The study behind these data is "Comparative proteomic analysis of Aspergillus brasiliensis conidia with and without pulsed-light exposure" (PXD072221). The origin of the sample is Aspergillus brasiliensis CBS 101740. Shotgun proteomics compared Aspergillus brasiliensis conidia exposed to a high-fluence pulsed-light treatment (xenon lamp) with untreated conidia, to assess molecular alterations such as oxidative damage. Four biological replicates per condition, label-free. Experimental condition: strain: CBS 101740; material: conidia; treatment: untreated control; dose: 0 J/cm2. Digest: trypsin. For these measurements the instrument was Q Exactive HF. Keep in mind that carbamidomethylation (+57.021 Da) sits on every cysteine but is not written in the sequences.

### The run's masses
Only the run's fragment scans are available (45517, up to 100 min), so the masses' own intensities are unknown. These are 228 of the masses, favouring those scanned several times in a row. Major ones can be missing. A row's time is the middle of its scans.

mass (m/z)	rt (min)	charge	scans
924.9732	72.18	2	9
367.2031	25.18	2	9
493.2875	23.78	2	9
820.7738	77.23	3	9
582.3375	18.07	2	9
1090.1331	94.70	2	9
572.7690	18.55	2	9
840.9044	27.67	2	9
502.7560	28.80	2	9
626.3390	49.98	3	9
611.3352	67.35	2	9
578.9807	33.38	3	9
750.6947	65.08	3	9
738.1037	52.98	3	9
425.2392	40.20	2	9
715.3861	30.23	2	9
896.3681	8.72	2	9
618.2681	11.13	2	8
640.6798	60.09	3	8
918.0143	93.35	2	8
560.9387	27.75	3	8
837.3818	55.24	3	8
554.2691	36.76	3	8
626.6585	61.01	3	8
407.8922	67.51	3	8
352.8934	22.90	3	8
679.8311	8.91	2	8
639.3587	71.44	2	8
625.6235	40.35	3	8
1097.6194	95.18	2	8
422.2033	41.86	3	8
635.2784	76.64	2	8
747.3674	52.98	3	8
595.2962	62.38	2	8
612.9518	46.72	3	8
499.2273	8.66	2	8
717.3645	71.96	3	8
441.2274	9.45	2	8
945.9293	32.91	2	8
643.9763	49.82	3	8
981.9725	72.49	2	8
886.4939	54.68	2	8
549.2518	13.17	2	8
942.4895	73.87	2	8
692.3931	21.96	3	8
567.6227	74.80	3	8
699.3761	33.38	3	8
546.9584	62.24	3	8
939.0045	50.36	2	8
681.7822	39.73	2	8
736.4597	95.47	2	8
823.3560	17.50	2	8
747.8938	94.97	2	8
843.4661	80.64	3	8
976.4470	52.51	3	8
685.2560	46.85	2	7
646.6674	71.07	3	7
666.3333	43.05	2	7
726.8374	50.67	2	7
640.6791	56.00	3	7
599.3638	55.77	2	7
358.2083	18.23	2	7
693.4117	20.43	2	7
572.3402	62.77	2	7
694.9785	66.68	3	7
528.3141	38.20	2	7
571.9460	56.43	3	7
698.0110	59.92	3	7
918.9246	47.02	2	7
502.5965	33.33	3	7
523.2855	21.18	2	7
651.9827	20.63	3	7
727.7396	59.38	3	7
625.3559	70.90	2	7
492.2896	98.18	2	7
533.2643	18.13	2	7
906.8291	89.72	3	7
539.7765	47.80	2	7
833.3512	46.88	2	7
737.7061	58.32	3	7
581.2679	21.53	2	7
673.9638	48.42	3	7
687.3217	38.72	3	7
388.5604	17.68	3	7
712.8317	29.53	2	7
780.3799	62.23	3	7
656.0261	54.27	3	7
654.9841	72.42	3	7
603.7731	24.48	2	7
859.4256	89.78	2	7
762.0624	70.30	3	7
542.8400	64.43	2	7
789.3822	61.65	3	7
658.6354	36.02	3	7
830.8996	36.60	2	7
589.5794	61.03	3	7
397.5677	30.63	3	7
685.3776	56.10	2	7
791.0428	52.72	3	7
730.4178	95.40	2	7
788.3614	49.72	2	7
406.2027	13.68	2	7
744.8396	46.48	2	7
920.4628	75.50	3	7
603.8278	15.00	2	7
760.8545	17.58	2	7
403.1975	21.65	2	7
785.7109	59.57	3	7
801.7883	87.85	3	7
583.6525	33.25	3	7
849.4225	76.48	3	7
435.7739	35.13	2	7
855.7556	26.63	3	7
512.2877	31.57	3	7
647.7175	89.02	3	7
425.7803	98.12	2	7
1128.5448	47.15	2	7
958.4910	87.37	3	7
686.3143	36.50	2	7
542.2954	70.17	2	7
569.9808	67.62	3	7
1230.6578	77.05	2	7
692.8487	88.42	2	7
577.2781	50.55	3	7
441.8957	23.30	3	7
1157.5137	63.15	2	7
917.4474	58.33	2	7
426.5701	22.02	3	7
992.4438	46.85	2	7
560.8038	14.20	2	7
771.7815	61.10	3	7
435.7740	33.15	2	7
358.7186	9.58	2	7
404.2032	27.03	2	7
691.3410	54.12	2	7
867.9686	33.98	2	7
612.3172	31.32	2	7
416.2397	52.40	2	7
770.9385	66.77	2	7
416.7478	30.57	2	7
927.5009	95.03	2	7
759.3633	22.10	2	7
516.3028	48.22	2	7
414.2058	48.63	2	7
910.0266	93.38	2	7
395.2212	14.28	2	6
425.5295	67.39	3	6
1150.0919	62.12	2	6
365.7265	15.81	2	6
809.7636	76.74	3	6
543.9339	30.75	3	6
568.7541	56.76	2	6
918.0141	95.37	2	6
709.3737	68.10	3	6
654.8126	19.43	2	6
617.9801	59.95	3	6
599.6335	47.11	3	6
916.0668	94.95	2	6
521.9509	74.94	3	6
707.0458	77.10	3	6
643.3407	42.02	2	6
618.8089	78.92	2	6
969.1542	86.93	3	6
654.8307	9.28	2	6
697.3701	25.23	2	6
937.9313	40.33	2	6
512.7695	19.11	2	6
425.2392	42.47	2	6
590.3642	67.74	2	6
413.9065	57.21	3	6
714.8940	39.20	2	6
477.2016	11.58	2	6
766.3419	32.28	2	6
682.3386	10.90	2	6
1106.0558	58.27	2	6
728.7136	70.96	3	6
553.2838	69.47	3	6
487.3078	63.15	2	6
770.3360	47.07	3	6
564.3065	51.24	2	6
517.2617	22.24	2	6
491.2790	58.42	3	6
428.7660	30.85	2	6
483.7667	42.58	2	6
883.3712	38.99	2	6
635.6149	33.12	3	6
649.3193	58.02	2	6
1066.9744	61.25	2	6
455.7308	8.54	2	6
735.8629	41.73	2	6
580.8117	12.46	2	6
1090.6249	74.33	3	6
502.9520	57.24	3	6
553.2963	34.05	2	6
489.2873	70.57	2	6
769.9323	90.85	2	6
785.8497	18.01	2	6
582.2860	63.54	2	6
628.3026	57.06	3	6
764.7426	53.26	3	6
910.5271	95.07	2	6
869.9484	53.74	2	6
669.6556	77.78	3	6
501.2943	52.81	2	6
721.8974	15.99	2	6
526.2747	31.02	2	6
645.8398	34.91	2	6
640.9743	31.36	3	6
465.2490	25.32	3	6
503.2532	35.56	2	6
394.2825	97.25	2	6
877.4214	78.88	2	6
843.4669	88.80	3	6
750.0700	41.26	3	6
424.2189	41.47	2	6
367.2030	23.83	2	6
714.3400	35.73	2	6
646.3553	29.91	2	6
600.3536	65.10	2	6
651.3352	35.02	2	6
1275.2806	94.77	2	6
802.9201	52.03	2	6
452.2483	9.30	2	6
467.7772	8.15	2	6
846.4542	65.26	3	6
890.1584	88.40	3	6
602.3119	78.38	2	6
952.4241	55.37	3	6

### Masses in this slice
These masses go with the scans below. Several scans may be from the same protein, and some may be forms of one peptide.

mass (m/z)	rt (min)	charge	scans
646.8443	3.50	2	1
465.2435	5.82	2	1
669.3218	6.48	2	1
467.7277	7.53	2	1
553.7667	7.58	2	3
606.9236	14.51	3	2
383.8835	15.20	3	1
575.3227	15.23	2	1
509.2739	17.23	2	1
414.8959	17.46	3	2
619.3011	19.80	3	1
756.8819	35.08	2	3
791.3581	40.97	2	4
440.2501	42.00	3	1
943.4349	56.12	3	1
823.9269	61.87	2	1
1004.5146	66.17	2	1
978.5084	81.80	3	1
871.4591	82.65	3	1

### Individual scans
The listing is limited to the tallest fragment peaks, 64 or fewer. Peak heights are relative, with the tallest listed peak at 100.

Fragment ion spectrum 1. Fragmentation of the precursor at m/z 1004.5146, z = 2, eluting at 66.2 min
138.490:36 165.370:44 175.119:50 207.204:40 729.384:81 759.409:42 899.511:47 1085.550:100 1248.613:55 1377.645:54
Peak assignments: 175.119 -> y1 | 729.384 -> y6 | 759.409 -> b7 | 1085.550 -> y10 | 1248.613 -> y11 | 1377.645 -> y12
Top candidate: GLAQFLEYGAIDKAPEER as its M+1 isotope
Est. probability: 0.90
Protein: Elongation factor Tu (ASPBRDRAFT_122169, A0A1L9UQ07)

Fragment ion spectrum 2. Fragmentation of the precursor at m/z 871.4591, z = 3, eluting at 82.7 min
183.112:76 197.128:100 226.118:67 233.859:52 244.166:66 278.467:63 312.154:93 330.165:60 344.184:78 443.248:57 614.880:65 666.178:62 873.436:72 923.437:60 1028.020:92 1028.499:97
Peak assignments: 183.112 -> b2-H2O | 312.154 -> b3-H2O | 330.165 -> b3 | 344.184 -> int TEL | 443.248 -> b4 | 873.436 -> y7 | 1028.020 -> y18++
Top candidate: VTELLPVLMTDIINNAPEDQKEK as its M+2 isotope
Est. probability: 0.45
Also possible: VTELLPVLMTDIIN(+0.98)NAPEDQKEK as its M+1 isotope (0.05); VTELLPVLMTDIINN(+0.98)APEDQKEK as its M+1 isotope (0.05); another sequence or form (0.45)
Either deamidation, or the instrument picked a heavier isotope.
Protein: CID domain-containing protein (ASPBRDRAFT_272285, A0A1L9UCK1), if the peptide is right

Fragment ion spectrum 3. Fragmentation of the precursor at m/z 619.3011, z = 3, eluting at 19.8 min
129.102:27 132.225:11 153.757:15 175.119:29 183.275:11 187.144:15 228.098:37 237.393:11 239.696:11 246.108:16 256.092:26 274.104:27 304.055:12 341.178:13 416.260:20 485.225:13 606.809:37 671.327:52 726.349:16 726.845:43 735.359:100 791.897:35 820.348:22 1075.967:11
Peak assignments: 175.119 -> y1 | 246.108 -> a3 | 256.092 -> b3-H2O | 274.104 -> b3 | 416.260 -> y3 | 606.809 -> y10++ | 671.327 -> y11++ | 726.349 -> y12-H2O++ | 726.845 -> y12-NH3++ | 735.359 -> y12++ | 791.897 -> y13++
Top candidate: DGTIQEATTHRDDLQR
Est. probability: 0.90
Protein: Enoyl reductase (ER) domain-containing protein (ASPBRDRAFT_130124, A0A1L9UDW2)

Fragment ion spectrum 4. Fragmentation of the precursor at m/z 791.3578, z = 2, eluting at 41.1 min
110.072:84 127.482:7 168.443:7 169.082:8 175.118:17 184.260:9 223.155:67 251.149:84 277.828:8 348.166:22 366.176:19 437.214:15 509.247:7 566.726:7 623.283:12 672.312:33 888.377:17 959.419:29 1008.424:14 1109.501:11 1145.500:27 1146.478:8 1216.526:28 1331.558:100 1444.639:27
Peak assignments: 110.072 -> immonium H | 175.118 -> y1 | 223.155 -> a2 | 251.149 -> b2 | 348.166 -> b3-H2O | 366.176 -> b3 | 437.214 -> b4 | 509.247 -> y4 | 623.283 -> b5 | 672.312 -> y5 | 888.377 -> y7 | 959.419 -> y8 | 1145.500 -> y9 | 1216.526 -> y10 | 1331.558 -> y11 | 1444.639 -> y12
Top candidate: HLDAWATDYNGYR
Est. probability: 0.99
Protein: Jacalin-type lectin domain-containing protein (ASPBRDRAFT_59581, A0A1L9U538)

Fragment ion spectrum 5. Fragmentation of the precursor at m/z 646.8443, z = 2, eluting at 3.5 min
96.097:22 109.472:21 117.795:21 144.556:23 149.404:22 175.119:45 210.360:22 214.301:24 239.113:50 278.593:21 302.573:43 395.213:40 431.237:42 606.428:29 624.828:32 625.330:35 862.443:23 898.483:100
Peak assignments: 175.119 -> y1 | 239.113 -> b2 | 395.213 -> b3 | 431.237 -> y4 | 862.443 -> b8 | 898.483 -> y9
Top candidate: THRPVAAEAGQR
Est. probability: 0.90
Protein: Elongation factor Tu (ASPBRDRAFT_122169, A0A1L9UQ07)

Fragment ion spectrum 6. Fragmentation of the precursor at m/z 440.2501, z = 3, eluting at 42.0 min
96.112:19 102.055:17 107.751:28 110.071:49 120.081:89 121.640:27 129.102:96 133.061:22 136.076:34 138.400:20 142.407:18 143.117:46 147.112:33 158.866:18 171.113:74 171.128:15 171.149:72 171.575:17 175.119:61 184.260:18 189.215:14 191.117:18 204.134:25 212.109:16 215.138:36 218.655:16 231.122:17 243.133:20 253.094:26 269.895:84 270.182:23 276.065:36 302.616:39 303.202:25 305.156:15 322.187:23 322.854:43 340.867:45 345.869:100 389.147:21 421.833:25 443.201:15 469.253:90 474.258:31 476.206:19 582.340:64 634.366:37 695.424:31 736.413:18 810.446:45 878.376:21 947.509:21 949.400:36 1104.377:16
Peak assignments: no ion series assigned
Top candidate: no confident match
A peptide near this m/z would explain some peaks: LEKHDLIFFR [z=3] - 175.119 -> y1 | 243.133 -> b2 | 322.187 -> y2 | 469.253 -> y3 | 582.340 -> y4 | 695.424 -> y5 | 810.446 -> y6 | 947.509 -> y7

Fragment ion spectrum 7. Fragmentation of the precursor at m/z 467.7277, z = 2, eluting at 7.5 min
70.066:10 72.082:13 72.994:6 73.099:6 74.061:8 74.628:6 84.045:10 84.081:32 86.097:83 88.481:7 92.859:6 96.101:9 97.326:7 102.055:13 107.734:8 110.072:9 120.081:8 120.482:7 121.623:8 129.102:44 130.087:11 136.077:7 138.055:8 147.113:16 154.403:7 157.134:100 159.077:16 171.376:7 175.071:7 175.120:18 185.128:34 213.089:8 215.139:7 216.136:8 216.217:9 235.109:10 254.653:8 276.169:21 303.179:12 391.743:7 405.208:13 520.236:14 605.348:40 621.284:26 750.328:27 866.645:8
Peak assignments: 74.061 -> immonium T | 84.045 -> immonium E-H2O | 86.097 -> immonium L/I | 102.055 -> immonium E | 157.134 -> a2 | 175.120 -> y1 | 185.128 -> b2 | 276.169 -> y2 | 405.208 -> y3 | 520.236 -> y4 | 621.284 -> y5 | 750.328 -> y6
Top candidate: ALETDETR
Est. probability: 0.99
Protein: FAD/NAD(P)-binding domain-containing protein (ASPBRDRAFT_56657, A0A1L9UDZ1)

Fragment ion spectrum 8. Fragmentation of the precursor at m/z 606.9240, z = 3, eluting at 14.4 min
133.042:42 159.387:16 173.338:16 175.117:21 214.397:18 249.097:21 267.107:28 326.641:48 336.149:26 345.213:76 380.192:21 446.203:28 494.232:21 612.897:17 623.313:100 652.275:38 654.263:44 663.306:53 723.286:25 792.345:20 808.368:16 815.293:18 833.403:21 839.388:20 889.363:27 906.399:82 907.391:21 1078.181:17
Peak assignments: 133.042 -> immonium C(cam) | 249.097 -> b2-H2O | 267.107 -> b2 | 345.213 -> y3 | 380.192 -> b3 | 494.232 -> b5 | 654.263 -> b6 | 663.306 -> y6 | 792.345 -> y7 | 889.363 -> y8-NH3 | 906.399 -> y8
Top candidate: EHIGGCCVNEGCTPTK
Est. probability: 0.99
Protein: FAD/NAD(P)-binding domain-containing protein (ASPBRDRAFT_56657, A0A1L9UDZ1)

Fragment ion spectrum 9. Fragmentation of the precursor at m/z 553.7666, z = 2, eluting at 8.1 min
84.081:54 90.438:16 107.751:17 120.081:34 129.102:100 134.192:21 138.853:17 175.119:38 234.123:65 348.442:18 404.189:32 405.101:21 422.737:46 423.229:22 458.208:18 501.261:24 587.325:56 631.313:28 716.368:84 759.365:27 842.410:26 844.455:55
Peak assignments: no ion series assigned
Top candidate: not identified

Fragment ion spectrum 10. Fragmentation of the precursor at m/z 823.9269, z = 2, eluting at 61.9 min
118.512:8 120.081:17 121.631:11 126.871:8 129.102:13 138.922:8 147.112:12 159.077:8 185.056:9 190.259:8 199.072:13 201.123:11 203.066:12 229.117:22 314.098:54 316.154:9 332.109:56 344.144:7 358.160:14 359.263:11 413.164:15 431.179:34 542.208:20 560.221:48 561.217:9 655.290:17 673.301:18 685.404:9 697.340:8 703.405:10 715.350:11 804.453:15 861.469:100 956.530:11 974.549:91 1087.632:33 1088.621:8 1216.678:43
Peak assignments: 129.102 -> y1-H2O | 147.112 -> y1 | 159.077 -> int GT | 185.056 -> b2-H2O | 201.123 -> int EV-CO | 203.066 -> b2 | 229.117 -> int EV | 314.098 -> b3-H2O | 332.109 -> b3 | 358.160 -> int EVE | 359.263 -> y3 | 413.164 -> b4-H2O | 431.179 -> b4 | 542.208 -> b5-H2O | 560.221 -> b5 | 655.290 -> b6-H2O | 673.301 -> b6 | 703.405 -> y6 | 804.453 -> y7 | 861.469 -> y8 | 956.530 -> y9-H2O | 974.549 -> y9 | 1087.632 -> y10 | 1216.678 -> y11
Top candidate: DSEVEIIGTTNEVIK
Est. probability: 0.99
Protein: Elongation factor Tu (ASPBRDRAFT_122169, A0A1L9UQ07)

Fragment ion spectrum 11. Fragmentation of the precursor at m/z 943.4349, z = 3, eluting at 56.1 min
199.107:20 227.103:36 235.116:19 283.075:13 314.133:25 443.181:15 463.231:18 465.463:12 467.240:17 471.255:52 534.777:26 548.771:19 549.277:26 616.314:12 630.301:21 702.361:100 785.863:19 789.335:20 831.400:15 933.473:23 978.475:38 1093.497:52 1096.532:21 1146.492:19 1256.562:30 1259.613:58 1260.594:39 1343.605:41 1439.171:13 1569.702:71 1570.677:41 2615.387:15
Peak assignments: 199.107 -> int PE-CO | 227.103 -> int PE | 235.116 -> int PH | 314.133 -> int PES | 467.240 -> b9++ | 471.255 -> b5 | 548.771 -> b10++ | 630.301 -> b11++ | 702.361 -> y6 | 831.400 -> y7 | 933.473 -> b9 | 978.475 -> y8 | 1093.497 -> y9 | 1096.532 -> b10 | 1256.562 -> y10 | 1259.613 -> b11 | 1343.605 -> y11 | 1569.702 -> y13
Top candidate: IGGKDPHLN(+0.98)YYPESYDFEPDETIK
Est. probability: 0.85
Also possible: another sequence or form (0.15)
Protein: Jacalin-type lectin domain-containing protein (ASPBRDRAFT_59581, A0A1L9U538)

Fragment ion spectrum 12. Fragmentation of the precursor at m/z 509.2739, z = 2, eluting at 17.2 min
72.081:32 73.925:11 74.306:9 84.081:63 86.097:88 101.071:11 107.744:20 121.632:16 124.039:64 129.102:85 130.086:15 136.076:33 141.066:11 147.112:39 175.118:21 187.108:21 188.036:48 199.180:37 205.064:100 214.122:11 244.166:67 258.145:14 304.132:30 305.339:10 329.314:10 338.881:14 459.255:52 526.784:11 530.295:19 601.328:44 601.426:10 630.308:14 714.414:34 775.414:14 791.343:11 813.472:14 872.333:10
Peak assignments: 72.081 -> immonium V | 84.081 -> immonium K-NH3 | 86.097 -> immonium L/I | 129.102 -> y1-H2O | 130.086 -> y1-NH3 | 141.066 -> b2-CH4SO | 147.112 -> y1 | 205.064 -> b2 | 304.132 -> b3 | 459.255 -> y5 | 530.295 -> y6 | 601.328 -> y7 | 714.414 -> y8 | 813.472 -> y9
Top candidate: GM(+15.99)VIAAPGSAK
Est. probability: 0.99
Protein: Elongation factor Tu (ASPBRDRAFT_122169, A0A1L9UQ07)

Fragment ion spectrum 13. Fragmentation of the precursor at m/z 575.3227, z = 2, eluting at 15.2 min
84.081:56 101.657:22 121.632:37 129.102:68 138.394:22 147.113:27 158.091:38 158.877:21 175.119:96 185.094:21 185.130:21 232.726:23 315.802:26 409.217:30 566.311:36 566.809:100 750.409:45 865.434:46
Peak assignments: 84.081 -> immonium K-NH3 | 158.091 -> y1-NH3 | 175.119 -> y1 | 409.217 -> y3 | 566.311 -> precursor-H2O++ | 566.809 -> precursor-NH3++ | 750.409 -> y6 | 865.434 -> y7
Top candidate: KRDIVESFR
Est. probability: 0.99
Protein: FAD/NAD(P)-binding domain-containing protein (ASPBRDRAFT_56657, A0A1L9UDZ1)

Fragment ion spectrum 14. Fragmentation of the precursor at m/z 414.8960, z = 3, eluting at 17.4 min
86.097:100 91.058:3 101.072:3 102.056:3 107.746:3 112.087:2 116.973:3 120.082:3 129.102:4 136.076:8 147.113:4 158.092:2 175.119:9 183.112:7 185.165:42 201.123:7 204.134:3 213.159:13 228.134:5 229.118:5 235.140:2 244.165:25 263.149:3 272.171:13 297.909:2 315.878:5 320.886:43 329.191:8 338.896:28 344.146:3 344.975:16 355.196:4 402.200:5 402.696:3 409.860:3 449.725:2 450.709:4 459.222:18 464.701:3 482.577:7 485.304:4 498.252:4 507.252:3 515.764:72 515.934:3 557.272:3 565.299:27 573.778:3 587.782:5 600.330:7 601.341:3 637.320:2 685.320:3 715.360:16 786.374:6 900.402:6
Peak assignments: 86.097 -> immonium L/I | 112.087 -> immonium R-NH3 | 158.092 -> y1-NH3 | 175.119 -> y1 | 185.165 -> a2 | 213.159 -> b2 | 228.134 -> int IN | 329.191 -> y3 | 402.200 -> y7++ | 450.709 -> y8-NH3++ | 459.222 -> y8++ | 507.252 -> y9-NH3++ | 515.764 -> y9++ | 565.299 -> y10++ | 685.320 -> y6-NH3 | 786.374 -> y7-NH3 | 900.402 -> y8-NH3
Top candidate: IVINTGCRPGR
Est. probability: 0.99
Protein: FAD/NAD(P)-binding domain-containing protein (ASPBRDRAFT_56657, A0A1L9UDZ1)

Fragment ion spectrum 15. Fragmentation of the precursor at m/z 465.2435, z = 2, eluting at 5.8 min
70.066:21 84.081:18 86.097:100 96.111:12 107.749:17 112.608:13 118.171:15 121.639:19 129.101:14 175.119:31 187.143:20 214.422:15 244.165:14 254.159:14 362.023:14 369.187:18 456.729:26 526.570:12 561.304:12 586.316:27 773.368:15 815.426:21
Peak assignments: 70.066 -> immonium P | 86.097 -> immonium L/I | 175.119 -> y1 | 254.159 -> b2 | 369.187 -> b3 | 456.729 -> precursor-NH3++ | 561.304 -> y5 | 773.368 -> y7
Top candidate: RPDIGSER
Est. probability: 0.95
Protein: Elongation factor Tu (ASPBRDRAFT_122169, A0A1L9UQ07)

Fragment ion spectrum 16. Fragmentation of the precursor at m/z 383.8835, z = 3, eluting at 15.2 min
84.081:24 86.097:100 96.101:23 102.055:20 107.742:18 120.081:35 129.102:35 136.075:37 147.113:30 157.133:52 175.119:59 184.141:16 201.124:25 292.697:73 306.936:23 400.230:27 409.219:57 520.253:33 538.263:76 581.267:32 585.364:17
Peak assignments: 84.081 -> immonium K-NH3 | 86.097 -> immonium L/I | 102.055 -> immonium E | 120.081 -> immonium F | 175.119 -> y1 | 400.230 -> b3 | 409.219 -> y3 | 520.253 -> y4-H2O | 538.263 -> y4
Top candidate: KRDIVESFR
Est. probability: 0.98
Protein: FAD/NAD(P)-binding domain-containing protein (ASPBRDRAFT_56657, A0A1L9UDZ1)

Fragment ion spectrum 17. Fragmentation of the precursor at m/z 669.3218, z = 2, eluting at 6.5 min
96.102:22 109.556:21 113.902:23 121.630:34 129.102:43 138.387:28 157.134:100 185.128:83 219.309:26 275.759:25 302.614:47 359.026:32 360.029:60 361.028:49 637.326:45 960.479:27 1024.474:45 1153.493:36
Against scan 7, this peptide measures about 403.19 Da heavier. Shared peaks include scan 7's b2. Moved by the same mass: that scan's y5 to 1024.474 (y9 here), y6 to 1153.493 (y10 here).
Peak assignments: 129.102 -> y1-H2O | 157.134 -> a2 | 185.128 -> b2 | 637.326 -> precursor-CH4SO++ | 960.479 -> y9-CH4SO | 1024.474 -> y9 | 1153.493 -> y10
Top candidate: ALETDETRGAM(+15.99)K
Est. probability: 0.60
Also possible: another sequence or form (0.40)
Protein: FAD/NAD(P)-binding domain-containing protein (ASPBRDRAFT_56657, A0A1L9UDZ1), if the peptide is right

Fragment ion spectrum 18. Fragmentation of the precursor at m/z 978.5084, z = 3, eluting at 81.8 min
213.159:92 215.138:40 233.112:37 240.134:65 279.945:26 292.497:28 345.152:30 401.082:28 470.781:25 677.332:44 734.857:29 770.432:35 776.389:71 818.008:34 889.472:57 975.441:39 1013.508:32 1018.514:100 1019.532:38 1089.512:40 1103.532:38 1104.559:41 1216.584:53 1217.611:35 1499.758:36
Peak assignments: 213.159 -> b2 | 776.389 -> y6 | 889.472 -> y7 | 1013.508 -> b18-H2O++ | 1018.514 -> y8
Top candidate: IVVFVNKVDAIDDPEM(+15.99)LELVELEMR as its M+1 isotope
Est. probability: 0.55
Also possible: another sequence or form (0.45)
Protein: Elongation factor Tu (ASPBRDRAFT_122169, A0A1L9UQ07), if the peptide is right

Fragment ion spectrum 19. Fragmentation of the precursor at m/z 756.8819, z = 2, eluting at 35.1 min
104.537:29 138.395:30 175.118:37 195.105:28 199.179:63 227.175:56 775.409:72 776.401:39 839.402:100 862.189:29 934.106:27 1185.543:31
Peak assignments: 175.118 -> y1 | 199.179 -> a2 | 227.175 -> b2 | 775.409 -> y7-CH4SO | 839.402 -> y7 | 1185.543 -> y10
Top candidate: ILTAQM(+15.99)PM(+15.99)SYVAR
Est. probability: 0.80
Also possible: another sequence or form (0.20)
Protein: FAD/NAD(P)-binding domain-containing protein (ASPBRDRAFT_56657, A0A1L9UDZ1), if the peptide is right

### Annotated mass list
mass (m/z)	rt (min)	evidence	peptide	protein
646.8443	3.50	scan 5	THRPVAAEAGQR	Elongation factor Tu (A0A1L9UQ07)
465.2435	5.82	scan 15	RPDIGSER	Elongation factor Tu (A0A1L9UQ07)
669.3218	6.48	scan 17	ALETDETRGAM(+15.99)K (uncertain)	FAD/NAD(P)-binding domain-containing protein (A0A1L9UDZ1), if the peptide is right
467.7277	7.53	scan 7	ALETDETR	FAD/NAD(P)-binding domain-containing protein (A0A1L9UDZ1)
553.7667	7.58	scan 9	unknown	-
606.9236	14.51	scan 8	EHIGGCCVNEGCTPTK	FAD/NAD(P)-binding domain-containing protein (A0A1L9UDZ1)
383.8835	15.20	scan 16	KRDIVESFR	FAD/NAD(P)-binding domain-containing protein (A0A1L9UDZ1)
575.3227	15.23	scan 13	KRDIVESFR	FAD/NAD(P)-binding domain-containing protein (A0A1L9UDZ1)
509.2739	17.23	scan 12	GM(+15.99)VIAAPGSAK	Elongation factor Tu (A0A1L9UQ07)
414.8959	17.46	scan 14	IVINTGCRPGR	FAD/NAD(P)-binding domain-containing protein (A0A1L9UDZ1)
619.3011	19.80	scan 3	DGTIQEATTHRDDLQR	Enoyl reductase (ER) domain-containing protein (A0A1L9UDW2)
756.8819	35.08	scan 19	ILTAQM(+15.99)PM(+15.99)SYVAR (uncertain)	FAD/NAD(P)-binding domain-containing protein (A0A1L9UDZ1), if the peptide is right
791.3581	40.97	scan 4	HLDAWATDYNGYR	Jacalin-type lectin domain-containing protein (A0A1L9U538)
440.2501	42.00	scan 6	unknown	-
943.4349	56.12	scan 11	IGGKDPHLN(+0.98)YYPESYDFEPDETIK	Jacalin-type lectin domain-containing protein (A0A1L9U538)
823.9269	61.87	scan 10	DSEVEIIGTTNEVIK	Elongation factor Tu (A0A1L9UQ07)
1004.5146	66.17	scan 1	GLAQFLEYGAIDKAPEER as its M+1 isotope	Elongation factor Tu (A0A1L9UQ07)
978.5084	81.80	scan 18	IVVFVNKVDAIDDPEM(+15.99)LELVELEMR as its M+1 isotope (uncertain)	Elongation factor Tu (A0A1L9UQ07), if the peptide is right
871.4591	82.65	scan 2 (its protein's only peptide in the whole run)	VTELLPVLMTDIINNAPEDQKEK as its M+2 isotope (only a guess)	CID domain-containing protein (A0A1L9UCK1), if the peptide is right (rests on one peptide)

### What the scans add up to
- Scans 1, 5, 10, 12 and 15: 5 peptides of Elongation factor Tu (ASPBRDRAFT_122169, A0A1L9UQ07). These scans cover residues 80-97, 223-230, 282-296, 333-343 and 408-419 of its 439 residues. Scan 18 may belong here too.
- Scans 4 and 11: 2 peptides of Jacalin-type lectin domain-containing protein (ASPBRDRAFT_59581, A0A1L9U538). These scans cover residues 31-43 and 60-83 of its 156 residues.
- Scans 7, 8, 13, 14 and 16: 4 peptides of FAD/NAD(P)-binding domain-containing protein (ASPBRDRAFT_56657, A0A1L9UDZ1). These scans cover residues 38-53, 101-109, 154-164 and 412-419 of its 485 residues. Scans 17 and 19 may belong here too.